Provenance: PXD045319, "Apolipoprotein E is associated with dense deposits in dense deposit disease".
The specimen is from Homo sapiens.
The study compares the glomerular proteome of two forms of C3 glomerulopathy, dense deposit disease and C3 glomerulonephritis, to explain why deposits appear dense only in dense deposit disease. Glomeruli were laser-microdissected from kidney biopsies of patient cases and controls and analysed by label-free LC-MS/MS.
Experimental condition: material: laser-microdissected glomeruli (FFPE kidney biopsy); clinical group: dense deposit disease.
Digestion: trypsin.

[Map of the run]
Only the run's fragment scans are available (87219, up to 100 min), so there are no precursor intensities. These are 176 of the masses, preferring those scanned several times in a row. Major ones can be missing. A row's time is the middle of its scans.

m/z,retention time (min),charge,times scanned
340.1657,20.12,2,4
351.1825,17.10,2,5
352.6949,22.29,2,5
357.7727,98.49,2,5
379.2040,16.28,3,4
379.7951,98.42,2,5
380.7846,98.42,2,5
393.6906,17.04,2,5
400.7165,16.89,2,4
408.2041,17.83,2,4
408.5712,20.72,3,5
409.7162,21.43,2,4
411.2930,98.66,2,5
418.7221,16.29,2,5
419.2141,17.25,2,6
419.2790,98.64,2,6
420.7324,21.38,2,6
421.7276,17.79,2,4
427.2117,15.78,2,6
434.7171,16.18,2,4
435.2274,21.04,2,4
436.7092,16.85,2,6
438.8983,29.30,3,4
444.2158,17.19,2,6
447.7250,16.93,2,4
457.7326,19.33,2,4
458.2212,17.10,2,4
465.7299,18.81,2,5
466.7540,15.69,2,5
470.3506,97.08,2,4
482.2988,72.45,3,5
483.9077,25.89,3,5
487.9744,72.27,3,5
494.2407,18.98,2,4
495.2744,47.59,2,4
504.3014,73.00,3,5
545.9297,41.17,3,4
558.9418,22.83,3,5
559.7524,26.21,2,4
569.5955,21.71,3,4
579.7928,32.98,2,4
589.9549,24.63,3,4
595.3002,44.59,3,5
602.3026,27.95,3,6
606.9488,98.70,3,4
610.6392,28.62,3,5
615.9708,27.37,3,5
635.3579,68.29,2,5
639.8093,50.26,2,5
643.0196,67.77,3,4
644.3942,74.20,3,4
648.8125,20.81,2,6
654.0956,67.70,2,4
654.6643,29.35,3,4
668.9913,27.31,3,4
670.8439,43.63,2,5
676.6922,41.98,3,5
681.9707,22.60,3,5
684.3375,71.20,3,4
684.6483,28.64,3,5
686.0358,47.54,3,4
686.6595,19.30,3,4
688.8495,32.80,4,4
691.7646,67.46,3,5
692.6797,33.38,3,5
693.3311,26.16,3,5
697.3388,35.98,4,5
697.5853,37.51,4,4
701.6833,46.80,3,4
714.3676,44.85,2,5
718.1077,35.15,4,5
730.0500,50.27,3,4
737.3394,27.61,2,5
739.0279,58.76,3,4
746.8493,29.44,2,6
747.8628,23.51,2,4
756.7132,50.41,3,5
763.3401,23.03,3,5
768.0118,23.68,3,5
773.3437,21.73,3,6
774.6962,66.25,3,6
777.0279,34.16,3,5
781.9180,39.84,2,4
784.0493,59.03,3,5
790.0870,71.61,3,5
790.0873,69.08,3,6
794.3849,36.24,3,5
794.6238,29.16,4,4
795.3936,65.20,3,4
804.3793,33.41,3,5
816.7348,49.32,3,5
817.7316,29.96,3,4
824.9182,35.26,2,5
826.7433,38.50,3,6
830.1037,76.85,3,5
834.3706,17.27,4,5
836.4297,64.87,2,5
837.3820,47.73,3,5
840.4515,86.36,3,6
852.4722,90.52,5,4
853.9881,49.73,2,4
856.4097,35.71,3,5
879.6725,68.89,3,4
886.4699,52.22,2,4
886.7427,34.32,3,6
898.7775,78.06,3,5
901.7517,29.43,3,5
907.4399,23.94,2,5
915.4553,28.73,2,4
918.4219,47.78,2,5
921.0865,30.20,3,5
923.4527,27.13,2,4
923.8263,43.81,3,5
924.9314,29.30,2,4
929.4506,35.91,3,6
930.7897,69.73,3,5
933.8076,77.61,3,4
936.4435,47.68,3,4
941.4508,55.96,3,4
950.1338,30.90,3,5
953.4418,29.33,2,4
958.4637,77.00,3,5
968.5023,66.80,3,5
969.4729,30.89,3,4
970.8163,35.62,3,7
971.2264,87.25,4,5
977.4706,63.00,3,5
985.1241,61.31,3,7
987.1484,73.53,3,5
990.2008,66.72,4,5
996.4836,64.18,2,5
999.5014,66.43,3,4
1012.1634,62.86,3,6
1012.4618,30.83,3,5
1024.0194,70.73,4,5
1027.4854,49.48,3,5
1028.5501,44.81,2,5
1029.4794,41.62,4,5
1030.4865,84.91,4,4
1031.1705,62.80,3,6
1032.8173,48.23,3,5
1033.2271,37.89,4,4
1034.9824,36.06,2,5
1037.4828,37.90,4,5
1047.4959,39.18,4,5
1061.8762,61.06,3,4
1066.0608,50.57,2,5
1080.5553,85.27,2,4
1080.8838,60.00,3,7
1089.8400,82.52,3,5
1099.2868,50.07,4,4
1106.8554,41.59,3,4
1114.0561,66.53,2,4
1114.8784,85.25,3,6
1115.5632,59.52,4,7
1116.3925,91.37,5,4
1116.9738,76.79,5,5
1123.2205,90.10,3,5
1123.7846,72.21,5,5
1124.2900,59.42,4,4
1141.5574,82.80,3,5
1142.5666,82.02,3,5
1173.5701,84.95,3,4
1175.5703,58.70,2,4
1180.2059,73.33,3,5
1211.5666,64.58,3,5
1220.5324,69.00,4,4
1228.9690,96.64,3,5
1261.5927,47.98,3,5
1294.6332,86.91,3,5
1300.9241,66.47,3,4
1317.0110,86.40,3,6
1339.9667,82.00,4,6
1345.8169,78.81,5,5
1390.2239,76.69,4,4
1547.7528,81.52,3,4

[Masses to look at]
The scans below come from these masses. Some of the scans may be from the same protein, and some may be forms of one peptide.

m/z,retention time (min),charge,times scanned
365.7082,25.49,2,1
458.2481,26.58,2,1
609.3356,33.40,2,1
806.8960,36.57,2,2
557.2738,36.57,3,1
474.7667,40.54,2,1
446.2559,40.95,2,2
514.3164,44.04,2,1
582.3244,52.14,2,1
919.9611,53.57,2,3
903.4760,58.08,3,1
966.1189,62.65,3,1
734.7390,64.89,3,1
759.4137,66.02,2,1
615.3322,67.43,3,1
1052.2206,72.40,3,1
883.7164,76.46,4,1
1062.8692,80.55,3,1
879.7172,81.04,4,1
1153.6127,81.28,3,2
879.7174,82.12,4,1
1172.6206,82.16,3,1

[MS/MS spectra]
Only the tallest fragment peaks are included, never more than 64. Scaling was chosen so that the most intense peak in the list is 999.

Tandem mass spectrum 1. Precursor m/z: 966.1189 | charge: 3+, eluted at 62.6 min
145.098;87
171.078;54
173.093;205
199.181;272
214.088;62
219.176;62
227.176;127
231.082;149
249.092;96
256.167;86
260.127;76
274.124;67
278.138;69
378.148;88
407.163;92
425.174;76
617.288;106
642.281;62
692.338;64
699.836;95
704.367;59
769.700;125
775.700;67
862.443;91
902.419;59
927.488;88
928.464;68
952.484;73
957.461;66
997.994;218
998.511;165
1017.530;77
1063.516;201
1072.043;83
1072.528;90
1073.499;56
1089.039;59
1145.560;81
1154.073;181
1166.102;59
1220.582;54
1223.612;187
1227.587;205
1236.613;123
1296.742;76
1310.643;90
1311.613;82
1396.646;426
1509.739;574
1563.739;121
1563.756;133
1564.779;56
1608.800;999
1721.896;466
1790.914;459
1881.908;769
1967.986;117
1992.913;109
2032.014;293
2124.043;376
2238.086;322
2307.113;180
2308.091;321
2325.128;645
Fragment matches: 145.098 = int. TA-CO; 173.093 = int. TA; 199.181 = a2; 227.176 = b2; 231.082 = int. M[+15.9949]T-H2O; 249.092 = int. M[+15.9949]T; 260.127 = y3-H2O; 274.124 = int. LC[+57.0215]; 278.138 = y3; 407.163 = y4-H2O; 425.174 = y4; 617.288 = b12++; 997.994 = b18++; 1154.073 = b21-H2O++; 1227.587 = b22-H2O++; 1236.613 = b22++; 1396.646 = b13; 1509.739 = b14; 1608.800 = b15; 1721.896 = b16; 1881.908 = b17; 2124.043 = b19; 2238.086 = b20; 2307.113 = b21-H2O; 2308.091 = b21-NH3; 2325.128 = b21
Peptide candidates:
1. LLGQSAASC[+57.0215]HHAYIVLC[+57.0215]IENSFM[+15.9949]TAS, probability 0.99
Source protein: Collagen alpha-1(XVIII) chain (COL18A1, P39060)

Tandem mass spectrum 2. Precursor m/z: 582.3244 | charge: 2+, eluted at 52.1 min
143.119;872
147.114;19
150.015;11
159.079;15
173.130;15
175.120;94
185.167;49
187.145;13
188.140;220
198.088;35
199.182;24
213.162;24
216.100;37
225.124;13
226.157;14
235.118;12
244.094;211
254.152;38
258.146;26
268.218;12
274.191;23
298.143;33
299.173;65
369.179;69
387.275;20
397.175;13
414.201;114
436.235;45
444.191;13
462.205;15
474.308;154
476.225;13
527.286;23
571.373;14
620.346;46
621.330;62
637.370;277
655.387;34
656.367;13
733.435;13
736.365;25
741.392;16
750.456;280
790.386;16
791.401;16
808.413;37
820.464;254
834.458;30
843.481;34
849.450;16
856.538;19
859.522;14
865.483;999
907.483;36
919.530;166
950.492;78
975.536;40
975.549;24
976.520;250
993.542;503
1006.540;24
Fragment matches: 143.119 = a1; 175.120 = y1; 185.167 = int. IV-CO; 213.162 = int. IV; 216.100 = int. QD-CO; 244.094 = int. QD; 274.191 = y2; 299.173 = b2; 387.275 = y3; 397.175 = b3-NH3; 414.201 = b3; 474.308 = y4; 527.286 = b4; 620.346 = y5-NH3; 637.370 = y5; 733.435 = y6-NH3; 750.456 = y6; 865.483 = y7; 975.536 = y8-H2O; 976.520 = y8-NH3; 993.542 = y8
Peptide candidates:
1. [+57.0215]-LQDLYSIVR, probability 0.85
Source protein: Collagen alpha-1(XVIII) chain (COL18A1, P39060)

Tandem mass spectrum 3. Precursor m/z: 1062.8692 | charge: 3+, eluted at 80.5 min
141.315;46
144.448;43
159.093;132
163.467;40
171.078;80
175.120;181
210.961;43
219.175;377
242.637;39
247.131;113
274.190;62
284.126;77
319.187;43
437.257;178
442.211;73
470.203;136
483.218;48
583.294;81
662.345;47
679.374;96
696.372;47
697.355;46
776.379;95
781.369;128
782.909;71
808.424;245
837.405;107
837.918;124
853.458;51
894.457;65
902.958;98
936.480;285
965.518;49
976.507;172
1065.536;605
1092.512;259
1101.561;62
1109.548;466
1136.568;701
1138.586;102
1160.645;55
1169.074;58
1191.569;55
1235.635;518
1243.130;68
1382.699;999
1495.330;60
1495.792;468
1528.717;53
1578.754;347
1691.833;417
Fragment matches: 159.093 = immonium W; 175.120 = y1; 274.190 = y2; 284.126 = int. PEG; 437.257 = y3; 442.211 = b4-H2O; 470.203 = int. PEGW; 583.294 = int. PEGWL; 662.345 = y5-NH3; 679.374 = y5; 696.372 = int. PEGWLI; 781.369 = b14-NH3++; 808.424 = y6; 837.405 = b15-H2O++; 837.918 = b15-NH3++; 894.457 = b16-NH3++; 902.958 = b16++; 936.480 = y7; 976.507 = b17++; 1065.536 = y8; 1092.512 = b10-NH3; 1109.548 = b10; 1136.568 = y9; 1235.635 = y10; 1382.699 = y11; 1495.792 = y12; 1578.754 = b14; 1691.833 = b15
Peptide candidates:
1. QAM[+15.9949]LGQVHEVPEGWLIFVAEQEELYVR, probability 0.99
Source protein: Collagen alpha-1(XVIII) chain (COL18A1, P39060)

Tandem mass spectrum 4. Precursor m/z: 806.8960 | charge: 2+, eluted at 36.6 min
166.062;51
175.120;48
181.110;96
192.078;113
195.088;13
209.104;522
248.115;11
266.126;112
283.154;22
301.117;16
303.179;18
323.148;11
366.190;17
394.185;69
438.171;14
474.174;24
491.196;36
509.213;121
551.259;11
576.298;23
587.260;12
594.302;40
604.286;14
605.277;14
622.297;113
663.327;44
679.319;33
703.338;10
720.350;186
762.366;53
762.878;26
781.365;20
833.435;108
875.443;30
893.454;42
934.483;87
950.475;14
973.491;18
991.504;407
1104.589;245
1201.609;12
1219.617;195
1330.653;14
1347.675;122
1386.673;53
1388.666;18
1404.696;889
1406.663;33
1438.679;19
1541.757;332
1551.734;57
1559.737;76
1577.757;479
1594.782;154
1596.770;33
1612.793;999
Fragment matches: 175.120 = y1; 181.110 = a2; 195.088 = int. HG; 209.104 = b2; 248.115 = b3-H2O; 266.126 = b3; 301.117 = int. GQD; 303.179 = y2; 323.148 = int. HGQ; 366.190 = a4; 394.185 = b4; 509.213 = b5; 576.298 = y4; 594.302 = a6; 604.286 = b6-H2O; 605.277 = b6-NH3; 622.297 = b6; 663.327 = y5; 679.319 = b7; 720.350 = y6; 833.435 = y7; 875.443 = b9-H2O; 893.454 = b9; 934.483 = y8; 950.475 = b10; 973.491 = y9-H2O; 991.504 = y9; 1104.589 = y10; 1201.609 = y11-H2O; 1219.617 = y11; 1330.653 = y12-NH3; 1347.675 = y12; 1404.696 = y13; 1438.679 = b14; 1541.757 = y14; 1612.793 = p
Peptide candidates:
1. AHGQDLGTLGSC[+57.0215]LQR, probability 0.99
Source protein: Collagen alpha-3(IV) chain (COL4A3, Q01955)

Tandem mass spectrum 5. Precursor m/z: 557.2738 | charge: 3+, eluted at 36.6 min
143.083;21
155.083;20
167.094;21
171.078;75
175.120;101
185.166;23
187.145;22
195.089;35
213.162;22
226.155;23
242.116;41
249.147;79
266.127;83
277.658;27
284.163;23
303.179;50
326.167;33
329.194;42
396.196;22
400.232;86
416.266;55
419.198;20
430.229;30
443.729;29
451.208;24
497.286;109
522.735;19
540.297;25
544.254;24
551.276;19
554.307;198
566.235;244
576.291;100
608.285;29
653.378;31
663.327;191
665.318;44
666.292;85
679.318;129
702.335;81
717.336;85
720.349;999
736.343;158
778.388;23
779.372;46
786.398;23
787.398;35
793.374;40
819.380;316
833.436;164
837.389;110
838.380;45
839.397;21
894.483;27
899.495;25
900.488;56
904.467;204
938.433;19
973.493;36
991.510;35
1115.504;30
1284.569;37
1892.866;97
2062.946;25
Against scan 4, this peptide measures about 57.02 Da heavier. Shared peaks include that scan's y1, y2, y4, y5, y6, y7 and y9. Shifted by that mass: that scan's b2 to 266.127, b4 to 451.208, b5 to 566.235, b6 to 679.318, b7 to 736.343.
Fragment matches: 167.094 = int. HG-CO; 175.120 = y1; 195.089 = int. HG; 266.127 = b2; 303.179 = y2; 416.266 = y3; 419.198 = b8++; 451.208 = b4; 551.276 = p-H2O+++; 566.235 = b5; 576.291 = y4; 663.327 = y5; 679.318 = b6; 702.335 = y6-H2O; 720.349 = y6; 736.343 = b7; 819.380 = b8-H2O; 833.436 = y7; 837.389 = b8; 973.493 = y9-H2O; 991.510 = y9
Peptide candidates:
1. [+57.0215]-AHGQDLGTLGSC[+57.0215]LQR, probability 0.50
2. AH[+57.0215]GQDLGTLGSC[+57.0215]LQR, probability 0.20
Source protein: Collagen alpha-3(IV) chain (COL4A3, Q01955), if the peptide is right

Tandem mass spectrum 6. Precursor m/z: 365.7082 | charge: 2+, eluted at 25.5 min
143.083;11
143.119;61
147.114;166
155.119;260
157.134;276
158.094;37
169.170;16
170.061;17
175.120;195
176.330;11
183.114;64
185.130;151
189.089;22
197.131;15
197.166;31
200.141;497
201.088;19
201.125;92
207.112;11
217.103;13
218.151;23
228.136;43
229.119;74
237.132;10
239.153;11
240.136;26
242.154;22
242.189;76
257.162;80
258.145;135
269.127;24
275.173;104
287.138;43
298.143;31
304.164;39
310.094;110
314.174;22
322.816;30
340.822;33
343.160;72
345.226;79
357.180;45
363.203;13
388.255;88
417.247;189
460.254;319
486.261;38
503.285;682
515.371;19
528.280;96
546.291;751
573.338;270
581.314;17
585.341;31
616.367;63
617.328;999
Fragment matches: 147.114 = y1; 157.134 = a2; 185.130 = b2; 200.141 = y2-H2O; 201.088 = int. AE; 201.125 = y2-NH3; 218.151 = y2; 314.174 = b3; 417.247 = y4; 528.280 = y5-H2O; 546.291 = y5; 617.328 = y6
Peptide candidates:
1. IAEAQAK, probability 0.90
Source protein: Arginine and glutamate-rich protein 1 (ARGLU1, Q9NWB6)

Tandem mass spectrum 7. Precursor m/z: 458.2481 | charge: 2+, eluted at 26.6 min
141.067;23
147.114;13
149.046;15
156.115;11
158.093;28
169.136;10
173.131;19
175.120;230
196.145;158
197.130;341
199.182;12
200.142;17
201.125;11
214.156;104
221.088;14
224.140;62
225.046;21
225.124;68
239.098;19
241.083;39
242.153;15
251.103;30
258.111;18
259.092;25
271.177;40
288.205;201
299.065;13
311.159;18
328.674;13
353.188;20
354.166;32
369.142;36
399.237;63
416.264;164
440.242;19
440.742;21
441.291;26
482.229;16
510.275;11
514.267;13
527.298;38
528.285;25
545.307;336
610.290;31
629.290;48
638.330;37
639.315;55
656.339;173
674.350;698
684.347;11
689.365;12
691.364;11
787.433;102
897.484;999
Fragment matches: 158.093 = y1-NH3; 175.120 = y1; 214.156 = a2; 224.140 = b2-H2O; 225.124 = b2-NH3; 241.083 = int. EE-H2O; 242.153 = b2; 258.111 = int. EQ; 259.092 = int. EE; 271.177 = y2-NH3; 288.205 = y2; 328.674 = y5-H2O++; 353.188 = b3-H2O; 354.166 = b3-NH3; 399.237 = y3-NH3; 416.264 = y3; 482.229 = b4-H2O; 527.298 = y4-H2O; 528.285 = y4-NH3; 545.307 = y4; 610.290 = b5-H2O; 656.339 = y5-H2O; 674.350 = y5; 787.433 = y6
Peptide candidates:
1. QLEEQLR, probability 0.90

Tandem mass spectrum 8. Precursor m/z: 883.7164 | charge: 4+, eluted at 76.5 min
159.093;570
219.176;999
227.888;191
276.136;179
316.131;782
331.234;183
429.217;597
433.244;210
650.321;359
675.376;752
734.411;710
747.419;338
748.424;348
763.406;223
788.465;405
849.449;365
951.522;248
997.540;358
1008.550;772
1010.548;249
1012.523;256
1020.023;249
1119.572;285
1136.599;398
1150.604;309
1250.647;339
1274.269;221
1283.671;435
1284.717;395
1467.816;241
Fragment matches: 159.093 = immonium W; 276.136 = int. FQ; 316.131 = b2; 429.217 = b3; 675.376 = y5; 747.419 = y12++; 788.465 = y6; 951.522 = y7; 997.540 = y25+++; 1008.550 = y8; 1020.023 = b17++; 1119.572 = y9-NH3; 1136.599 = y9; 1150.604 = y19-NH3++; 1283.671 = y10
Peptide candidates:
1. WELLQQM[+15.9949]NVGTRPINLEPIFQGYIDSLK[+57.0215]R, probability 0.30
2. WELLQQM[+15.9949]NVGTRPINLEPIFQGYID[+57.0215]SLKR, probability 0.05
Source protein: Keratin, type II cytoskeletal 2 epidermal (KRT2, P35908) (or a close relative), a common contaminant, if the peptide is right

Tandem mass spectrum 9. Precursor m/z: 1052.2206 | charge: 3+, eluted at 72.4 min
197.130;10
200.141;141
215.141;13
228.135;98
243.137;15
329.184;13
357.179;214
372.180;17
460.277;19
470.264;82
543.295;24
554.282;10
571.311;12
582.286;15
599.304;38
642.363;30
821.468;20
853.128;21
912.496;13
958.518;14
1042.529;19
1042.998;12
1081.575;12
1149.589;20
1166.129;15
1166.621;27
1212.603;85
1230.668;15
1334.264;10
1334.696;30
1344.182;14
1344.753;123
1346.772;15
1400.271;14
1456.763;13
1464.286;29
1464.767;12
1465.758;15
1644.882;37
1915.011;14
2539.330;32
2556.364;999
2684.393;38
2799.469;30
Fragment matches: 200.141 = a2; 215.141 = int. LE-CO; 228.135 = b2; 243.137 = int. LE; 329.184 = a3; 357.179 = b3; 372.180 = int. ELE; 460.277 = y4; 470.264 = b4; 543.295 = int. PGAGLF; 571.311 = a5; 599.304 = b5; 1149.589 = b23++; 1166.129 = y23++; 1166.621 = y23++ iso1; 1230.668 = y11-NH3; 1334.696 = y27-NH3++; 1344.753 = y12; 1464.286 = y29++; 1644.882 = y16; 1915.011 = y19; 2539.330 = y26-NH3; 2556.364 = y26
Peptide candidates:
1. [+57.0215]-GLELEPGAGLFVAQAGGADPDKFQGVIAELK, probability 0.35
Source protein: Collagen alpha-1(XVIII) chain (COL18A1, P39060), if the peptide is right

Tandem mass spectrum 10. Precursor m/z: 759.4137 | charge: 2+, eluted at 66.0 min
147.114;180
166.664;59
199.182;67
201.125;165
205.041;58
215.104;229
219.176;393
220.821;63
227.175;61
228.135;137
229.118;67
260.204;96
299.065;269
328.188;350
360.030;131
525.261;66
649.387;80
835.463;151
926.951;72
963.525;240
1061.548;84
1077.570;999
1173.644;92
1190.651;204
Fragment matches: 147.114 = y1; 201.125 = int. DL-CO; 215.104 = b2; 228.135 = int. LN; 229.118 = int. DL; 328.188 = b3; 649.387 = y5; 835.463 = y6; 963.525 = y7; 1077.570 = y8; 1173.644 = y9-NH3; 1190.651 = y9
Peptide candidates:
1. VDLLNQE[+57.0215]IEFLK, probability 0.60
2. VDLLNQEIE[+57.0215]FLK, probability 0.10
Source protein: Keratin, type II cytoskeletal 2 epidermal (KRT2, P35908) (or a close relative), a common contaminant, if the peptide is right

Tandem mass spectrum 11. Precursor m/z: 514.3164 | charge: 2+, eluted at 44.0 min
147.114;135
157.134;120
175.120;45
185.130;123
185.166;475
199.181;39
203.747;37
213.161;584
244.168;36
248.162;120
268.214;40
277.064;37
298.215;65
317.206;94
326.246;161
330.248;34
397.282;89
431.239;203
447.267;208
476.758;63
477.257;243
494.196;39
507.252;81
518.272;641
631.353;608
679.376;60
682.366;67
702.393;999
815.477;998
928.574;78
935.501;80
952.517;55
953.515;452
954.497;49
Fragment matches: 157.134 = int. LA-CO; 175.120 = y1; 185.130 = int. LA; 185.166 = a2; 213.161 = b2; 298.215 = int. LLA; 326.246 = b3; 397.282 = b4; 431.239 = y4; 518.272 = y5; 631.353 = y6; 702.393 = y7; 815.477 = y8
Peptide candidates:
1. VLLALSGQAR, probability 0.99
Source protein: Carbohydrate sulfotransferase 13 (CHST13, Q8NET6)

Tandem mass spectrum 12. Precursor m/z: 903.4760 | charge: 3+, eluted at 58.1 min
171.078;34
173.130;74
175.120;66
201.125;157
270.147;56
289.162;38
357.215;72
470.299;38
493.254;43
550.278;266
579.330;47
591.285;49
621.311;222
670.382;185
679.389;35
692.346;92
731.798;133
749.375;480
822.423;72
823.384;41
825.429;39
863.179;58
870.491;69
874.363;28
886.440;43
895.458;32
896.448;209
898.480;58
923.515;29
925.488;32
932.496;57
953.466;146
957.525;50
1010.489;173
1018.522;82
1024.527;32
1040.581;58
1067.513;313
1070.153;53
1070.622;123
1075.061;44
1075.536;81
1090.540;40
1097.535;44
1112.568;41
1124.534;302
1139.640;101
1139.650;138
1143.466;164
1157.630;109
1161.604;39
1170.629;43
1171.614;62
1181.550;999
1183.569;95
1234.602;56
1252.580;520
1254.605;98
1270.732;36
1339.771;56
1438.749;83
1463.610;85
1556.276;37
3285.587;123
Fragment matches: 173.130 = a2; 175.120 = y1; 201.125 = b2; 289.162 = y3; 357.215 = b4; 470.299 = b5; 493.254 = y5; 550.278 = y6; 579.330 = b12++; 591.285 = y15++; 621.311 = y7; 670.382 = b14-H2O++; 679.389 = b14++; 692.346 = y8; 749.375 = y9; 870.491 = b9; 896.448 = y10; 898.480 = b21-NH3++; 953.466 = y11; 957.525 = b10; 1010.489 = y12; 1067.513 = y13; 1070.622 = b11; 1124.534 = y14; 1139.640 = b12-H2O; 1181.550 = y15; 1252.580 = y16; 1270.732 = b13; 1339.771 = b14-H2O
Peptide candidates:
1. SLVGLGGTK[+57.0215]SISISVAGGGGGFGAAGGFGGR, probability 0.70
Source protein: Keratin, type II cytoskeletal 2 epidermal (KRT2, P35908) (or a close relative), a common contaminant, if the peptide is right

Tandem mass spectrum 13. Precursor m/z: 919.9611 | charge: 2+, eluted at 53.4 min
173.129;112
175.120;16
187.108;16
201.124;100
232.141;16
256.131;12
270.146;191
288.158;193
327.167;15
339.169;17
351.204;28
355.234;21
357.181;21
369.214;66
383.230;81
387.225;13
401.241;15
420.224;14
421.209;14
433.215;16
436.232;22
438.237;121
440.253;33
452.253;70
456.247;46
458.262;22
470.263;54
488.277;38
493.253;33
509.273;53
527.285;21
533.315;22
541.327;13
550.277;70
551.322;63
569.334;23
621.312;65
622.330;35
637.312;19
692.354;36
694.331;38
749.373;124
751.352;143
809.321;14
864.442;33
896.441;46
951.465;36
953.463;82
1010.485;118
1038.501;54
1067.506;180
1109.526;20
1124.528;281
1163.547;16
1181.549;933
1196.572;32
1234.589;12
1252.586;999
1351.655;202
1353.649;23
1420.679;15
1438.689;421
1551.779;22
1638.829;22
Fragment matches: 173.129 = a2; 175.120 = y1; 187.108 = int. SV; 201.124 = b2; 232.141 = y2; 270.146 = b3-H2O; 288.158 = b3; 383.230 = b4-H2O; 387.225 = int. SISV; 401.241 = b4; 436.232 = y4; 470.263 = b5-H2O; 488.277 = b5; 493.253 = y5; 550.277 = y6; 569.334 = b6-H2O; 621.312 = y7; 692.354 = y8; 749.373 = y9; 896.441 = y10; 953.463 = y11; 1010.485 = y12; 1067.506 = y13; 1124.528 = y14; 1181.549 = y15; 1252.586 = y16; 1351.655 = y17; 1420.679 = y18-H2O; 1438.689 = y18; 1551.779 = y19
Peptide candidates:
1. SISISVAGGGGGFGAAGGFGGR, probability 0.99
Source protein: Keratin, type II cytoskeletal 2 epidermal (KRT2, P35908) (or a close relative), a common contaminant

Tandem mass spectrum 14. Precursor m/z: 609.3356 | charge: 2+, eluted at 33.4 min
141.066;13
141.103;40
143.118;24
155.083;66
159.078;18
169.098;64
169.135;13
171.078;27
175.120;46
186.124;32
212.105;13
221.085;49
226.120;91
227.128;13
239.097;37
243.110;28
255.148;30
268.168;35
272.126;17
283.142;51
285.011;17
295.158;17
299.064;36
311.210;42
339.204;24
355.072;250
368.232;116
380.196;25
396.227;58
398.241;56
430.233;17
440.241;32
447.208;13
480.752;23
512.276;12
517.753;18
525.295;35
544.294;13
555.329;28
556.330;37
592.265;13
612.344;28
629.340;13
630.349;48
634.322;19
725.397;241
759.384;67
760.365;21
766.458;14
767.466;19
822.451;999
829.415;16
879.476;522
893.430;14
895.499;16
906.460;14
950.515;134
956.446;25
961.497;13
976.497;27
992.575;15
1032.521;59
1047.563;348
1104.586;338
Fragment matches: no assignments
Peptide candidates: unknown

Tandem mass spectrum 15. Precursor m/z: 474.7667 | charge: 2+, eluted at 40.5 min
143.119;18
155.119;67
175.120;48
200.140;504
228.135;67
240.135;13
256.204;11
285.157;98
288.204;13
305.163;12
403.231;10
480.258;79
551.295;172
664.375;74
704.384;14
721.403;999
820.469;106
Fragment matches: 175.120 = y1; 200.140 = a2; 228.135 = b2; 285.157 = b3; 305.163 = y2-NH3; 480.258 = y4; 551.295 = y5; 664.375 = y6; 721.403 = y7; 820.469 = y8
Peptide candidates:
1. [+57.0215]-AVGLAGTFR, probability 0.85
Source protein: Collagen alpha-1(XVIII) chain (COL18A1, P39060)

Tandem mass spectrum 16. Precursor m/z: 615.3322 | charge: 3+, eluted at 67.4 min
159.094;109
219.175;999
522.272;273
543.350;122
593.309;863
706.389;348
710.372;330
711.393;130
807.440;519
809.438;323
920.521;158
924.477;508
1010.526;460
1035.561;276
Fragment matches: 159.094 = immonium W; 522.272 = y4; 593.309 = y5; 706.389 = y6; 710.372 = b6; 807.440 = y7; 809.438 = b7; 920.521 = y8; 924.477 = b8; 1035.561 = y9
Peptide candidates:
1. QRPAAWVDLTIAFEAR, probability 0.90
Source protein: Heat shock 70 kDa protein 12B (HSPA12B, Q96MM6)

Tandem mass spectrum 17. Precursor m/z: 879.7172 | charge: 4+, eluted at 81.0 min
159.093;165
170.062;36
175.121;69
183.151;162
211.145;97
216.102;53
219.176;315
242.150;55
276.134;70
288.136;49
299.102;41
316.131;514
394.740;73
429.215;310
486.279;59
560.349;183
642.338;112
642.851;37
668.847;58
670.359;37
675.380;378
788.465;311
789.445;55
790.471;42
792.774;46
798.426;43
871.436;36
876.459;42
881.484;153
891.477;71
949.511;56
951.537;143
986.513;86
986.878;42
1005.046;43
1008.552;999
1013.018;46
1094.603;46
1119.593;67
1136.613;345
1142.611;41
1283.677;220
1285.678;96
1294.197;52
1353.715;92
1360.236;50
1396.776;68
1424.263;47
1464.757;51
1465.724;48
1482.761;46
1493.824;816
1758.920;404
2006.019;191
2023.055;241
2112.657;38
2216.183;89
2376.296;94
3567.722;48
Fragment matches: 159.093 = immonium W; 175.121 = y1; 183.151 = int. PI-CO; 211.145 = int. PI; 242.150 = int. LQ; 276.134 = int. FQ; 288.136 = a2; 316.131 = b2; 394.740 = y6++; 429.215 = b3; 560.349 = y4; 642.338 = y10++; 670.359 = b5; 675.380 = y5; 788.465 = y6; 798.426 = b6; 949.511 = y24+++; 951.537 = y7; 1008.552 = y8; 1119.593 = y9-NH3; 1136.613 = y9; 1283.677 = y10; 1285.678 = y22-NH3++; 1294.197 = y22++; 1396.776 = y11; 1493.824 = y12; 2006.019 = b17-NH3; 2023.055 = b17; 2216.183 = b19-NH3
Peptide candidates:
1. WELLQQMNVGTRPINLEPIFQGYIDSLK[+57.0215]R, probability 0.70
Source protein: Keratin, type II cytoskeletal 2 epidermal (KRT2, P35908) (or a close relative), a common contaminant, if the peptide is right

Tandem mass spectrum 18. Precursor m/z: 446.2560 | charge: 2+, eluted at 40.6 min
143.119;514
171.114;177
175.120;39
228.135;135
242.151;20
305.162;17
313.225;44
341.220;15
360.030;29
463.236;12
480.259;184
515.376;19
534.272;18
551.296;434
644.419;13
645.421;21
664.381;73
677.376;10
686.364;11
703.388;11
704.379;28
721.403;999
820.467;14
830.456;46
Against scan 15, the neutral mass is about 57.02 Da lighter. Recurring here: that scan's y1, y4, y5, y6, y7 and y8. Moved by the same mass: that scan's b2 to 171.114, b3 to 228.135.
Fragment matches: 143.119 = a2; 171.114 = b2; 175.120 = y1; 228.135 = b3; 242.151 = int. GLA; 305.162 = y2-NH3; 313.225 = a4; 341.220 = b4; 463.236 = y4-NH3; 480.259 = y4; 534.272 = y5-NH3; 551.296 = y5; 664.381 = y6; 703.388 = y7-H2O; 704.379 = y7-NH3; 721.403 = y7; 820.467 = y8
Peptide candidates:
1. AVGLAGTFR, probability 0.99
Source protein: Collagen alpha-1(XVIII) chain (COL18A1, P39060)

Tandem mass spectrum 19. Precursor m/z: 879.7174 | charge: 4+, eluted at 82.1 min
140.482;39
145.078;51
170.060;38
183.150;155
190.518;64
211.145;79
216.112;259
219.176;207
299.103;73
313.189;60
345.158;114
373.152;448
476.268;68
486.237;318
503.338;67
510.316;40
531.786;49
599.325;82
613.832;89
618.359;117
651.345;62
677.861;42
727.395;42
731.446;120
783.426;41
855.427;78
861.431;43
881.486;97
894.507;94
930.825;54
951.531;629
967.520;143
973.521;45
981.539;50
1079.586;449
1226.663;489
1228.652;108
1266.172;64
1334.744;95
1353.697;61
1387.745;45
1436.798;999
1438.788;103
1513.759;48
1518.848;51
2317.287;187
Fragment matches: 183.150 = int. PI-CO; 211.145 = int. PI; 216.112 = a1; 345.158 = a2; 373.152 = b2; 476.268 = y8++; 486.237 = b3; 503.338 = y4; 531.786 = y9-NH3++; 599.325 = b4; 613.832 = y10++; 618.359 = y5; 731.446 = y6; 783.426 = y13++; 855.427 = b6; 894.507 = y7; 951.531 = y8; 967.520 = b16-NH3++; 1079.586 = y9; 1226.663 = y10; 1436.798 = y12; 1513.759 = b12; 2317.287 = y20
Peptide candidates:
1. [+57.0215]-WELLQQMNVGTRPINLEPIFQGYIDSLKR, probability 0.75
Source protein: Keratin, type II cytoskeletal 2 epidermal (KRT2, P35908) (or a close relative), a common contaminant, if the peptide is right

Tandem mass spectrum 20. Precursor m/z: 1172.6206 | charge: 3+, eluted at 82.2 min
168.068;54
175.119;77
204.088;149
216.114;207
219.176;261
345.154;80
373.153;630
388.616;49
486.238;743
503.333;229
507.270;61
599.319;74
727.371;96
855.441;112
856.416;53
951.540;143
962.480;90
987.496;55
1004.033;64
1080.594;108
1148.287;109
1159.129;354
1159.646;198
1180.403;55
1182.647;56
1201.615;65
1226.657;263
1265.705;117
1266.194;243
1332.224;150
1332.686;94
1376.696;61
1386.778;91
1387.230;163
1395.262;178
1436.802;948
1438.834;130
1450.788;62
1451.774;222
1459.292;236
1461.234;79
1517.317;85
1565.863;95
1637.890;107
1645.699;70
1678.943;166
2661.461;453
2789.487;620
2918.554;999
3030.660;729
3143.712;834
Fragment matches: 175.119 = y1; 216.114 = a1; 345.154 = a2; 373.153 = b2; 486.238 = b3; 503.333 = y4; 599.319 = b4; 727.371 = b5; 855.441 = b6; 951.540 = y8; 1159.129 = y20++; 1226.657 = y10; 1265.705 = y22++; 1395.262 = y24++; 1436.802 = y12; 1450.788 = y25-NH3++; 1459.292 = y25++; 1565.863 = y13; 1678.943 = y14; 2661.461 = y23; 2789.487 = y24; 3030.660 = y26; 3143.712 = y27
Peptide candidates:
1. [+57.0215]-WELLQQMNVGTRPINLEPIFQGYIDSLKR, probability 0.70
Source protein: Keratin, type II cytoskeletal 2 epidermal (KRT2, P35908) (or a close relative), a common contaminant, if the peptide is right

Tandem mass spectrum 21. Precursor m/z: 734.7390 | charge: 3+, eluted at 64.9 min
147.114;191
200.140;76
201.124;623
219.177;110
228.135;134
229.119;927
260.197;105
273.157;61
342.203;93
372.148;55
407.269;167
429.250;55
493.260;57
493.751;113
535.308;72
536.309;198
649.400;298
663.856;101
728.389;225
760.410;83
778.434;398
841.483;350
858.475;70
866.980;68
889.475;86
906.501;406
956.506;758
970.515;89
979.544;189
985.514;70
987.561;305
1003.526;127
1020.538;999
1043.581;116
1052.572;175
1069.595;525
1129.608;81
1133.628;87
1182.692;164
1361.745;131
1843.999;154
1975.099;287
Fragment matches: 147.114 = y1; 200.140 = int. LN-CO; 201.124 = a2; 228.135 = int. LN; 229.119 = b2; 260.197 = y2; 273.157 = int. SK[+57.0215]; 342.203 = b3; 407.269 = y3; 535.308 = b9++; 536.309 = y4; 649.400 = y5; 760.410 = y6-H2O; 778.434 = y6; 841.483 = b7; 858.475 = y14-NH3++; 866.980 = y14++; 889.475 = y7-NH3; 906.501 = y7; 956.506 = b8; 987.561 = y16++; 1003.526 = y8-NH3; 1020.538 = y8; 1043.581 = y17-NH3++; 1052.572 = b9-NH3; 1069.595 = b9; 1133.628 = y9; 1182.692 = b10; 1361.745 = y11; 1843.999 = y15-NH3
Peptide candidates:
1. VELQSK[+57.0215]VDLLNQEIEFLK, probability 0.70
Source protein: Keratin, type II cytoskeletal 2 epidermal (KRT2, P35908) (or a close relative), a common contaminant, if the peptide is right

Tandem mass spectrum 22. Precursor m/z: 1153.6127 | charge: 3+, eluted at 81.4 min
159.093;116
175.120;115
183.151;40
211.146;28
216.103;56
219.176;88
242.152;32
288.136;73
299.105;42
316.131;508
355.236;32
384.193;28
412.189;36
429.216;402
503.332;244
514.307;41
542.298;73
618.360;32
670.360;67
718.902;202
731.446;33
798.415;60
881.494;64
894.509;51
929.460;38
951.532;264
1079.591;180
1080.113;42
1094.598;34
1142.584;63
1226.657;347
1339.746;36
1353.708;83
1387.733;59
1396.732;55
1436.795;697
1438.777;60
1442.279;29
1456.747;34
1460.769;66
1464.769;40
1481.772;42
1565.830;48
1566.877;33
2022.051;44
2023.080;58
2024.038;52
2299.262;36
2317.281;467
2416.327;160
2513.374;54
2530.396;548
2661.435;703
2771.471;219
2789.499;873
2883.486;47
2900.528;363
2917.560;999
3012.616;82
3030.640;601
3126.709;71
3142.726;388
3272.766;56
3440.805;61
Fragment matches: 159.093 = immonium W; 175.120 = y1; 183.151 = int. PI-CO; 211.146 = int. PI; 242.152 = int. LQ; 288.136 = a2; 316.131 = b2; 355.236 = int. LLQ; 429.216 = b3; 503.332 = y4; 514.307 = a4; 542.298 = b4; 618.360 = y5; 670.360 = b5; 718.902 = y12++; 731.446 = y6; 798.415 = b6; 894.509 = y7; 929.460 = b7; 951.532 = y8; 1079.591 = y9; 1080.113 = y18++; 1226.657 = y10; 1339.746 = y11; 1436.795 = y12; 1456.747 = b12; 1565.830 = y13; 2299.262 = y20-H2O; 2317.281 = y20; 2513.374 = y22-NH3; 2530.396 = y22; 2661.435 = y23; 2771.471 = y24-H2O; 2789.499 = y24; 2900.528 = y25-NH3; 2917.560 = y25; 3012.616 = y26-H2O; 3030.640 = y26; 3126.709 = y27-NH3; 3272.766 = y28
Peptide candidates:
1. WELLQQMNVGTRPINLEPIFQGYIDSLKR, probability 0.99
Source protein: Keratin, type II cytoskeletal 2 epidermal (KRT2, P35908) (or a close relative), a common contaminant

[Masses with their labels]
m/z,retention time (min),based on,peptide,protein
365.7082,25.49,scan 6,IAEAQAK,ARGLU1
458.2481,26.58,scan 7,QLEEQLR,-
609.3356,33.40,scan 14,no label,-
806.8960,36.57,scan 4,AHGQDLGTLGSC[+57.0215]LQR,COL4A3
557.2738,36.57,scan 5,[+57.0215]-AHGQDLGTLGSC[+57.0215]LQR (uncertain),"COL4A3, if the peptide is right"
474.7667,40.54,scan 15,[+57.0215]-AVGLAGTFR,COL18A1
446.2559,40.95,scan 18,AVGLAGTFR,COL18A1
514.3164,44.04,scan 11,VLLALSGQAR,CHST13
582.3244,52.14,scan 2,[+57.0215]-LQDLYSIVR,COL18A1
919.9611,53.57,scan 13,SISISVAGGGGGFGAAGGFGGR,"KRT2 (or a close relative), a contaminant"
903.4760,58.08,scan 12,SLVGLGGTK[+57.0215]SISISVAGGGGGFGAAGGFGGR (uncertain),"KRT2 (or a close relative), a contaminant, if the peptide is right"
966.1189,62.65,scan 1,LLGQSAASC[+57.0215]HHAYIVLC[+57.0215]IENSFM[+15.9949]TAS,COL18A1
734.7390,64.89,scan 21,VELQSK[+57.0215]VDLLNQEIEFLK (uncertain),"KRT2 (or a close relative), a contaminant, if the peptide is right"
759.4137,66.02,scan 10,VDLLNQE[+57.0215]IEFLK (uncertain),"KRT2 (or a close relative), a contaminant, if the peptide is right"
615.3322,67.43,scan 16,QRPAAWVDLTIAFEAR,HSPA12B
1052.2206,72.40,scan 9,[+57.0215]-GLELEPGAGLFVAQAGGADPDKFQGVIAELK (only a guess),"COL18A1, if the peptide is right"
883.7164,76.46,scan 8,WELLQQM[+15.9949]NVGTRPINLEPIFQGYIDSLK[+57.0215]R (only a guess),"KRT2 (or a close relative), a contaminant, if the peptide is right"
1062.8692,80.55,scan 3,QAM[+15.9949]LGQVHEVPEGWLIFVAEQEELYVR,COL18A1
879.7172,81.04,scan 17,WELLQQMNVGTRPINLEPIFQGYIDSLK[+57.0215]R (uncertain),"KRT2 (or a close relative), a contaminant, if the peptide is right"
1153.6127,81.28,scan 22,WELLQQMNVGTRPINLEPIFQGYIDSLKR,"KRT2 (or a close relative), a contaminant"
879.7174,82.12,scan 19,[+57.0215]-WELLQQMNVGTRPINLEPIFQGYIDSLKR (uncertain),"KRT2 (or a close relative), a contaminant, if the peptide is right"
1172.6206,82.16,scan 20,[+57.0215]-WELLQQMNVGTRPINLEPIFQGYIDSLKR (uncertain),"KRT2 (or a close relative), a contaminant, if the peptide is right"

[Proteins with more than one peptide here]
- Scans 1, 2, 3, 15 and 18: 4 peptides of Collagen alpha-1(XVIII) chain (COL18A1, P39060). These scans cover residues 1452-1478, 1610-1618, 1625-1633 and 1728-1753 of its 1754 residues. Scan 9 may belong here too.
- Scans 13 and 22: 2 peptides of Keratin, type II cytoskeletal 2 epidermal (KRT2, P35908), a common contaminant. These scans cover residues 71-92 and 210-238 of its 639 residues. Scans 8, 10, 12, 17, 19, 20 and 21 may belong here too.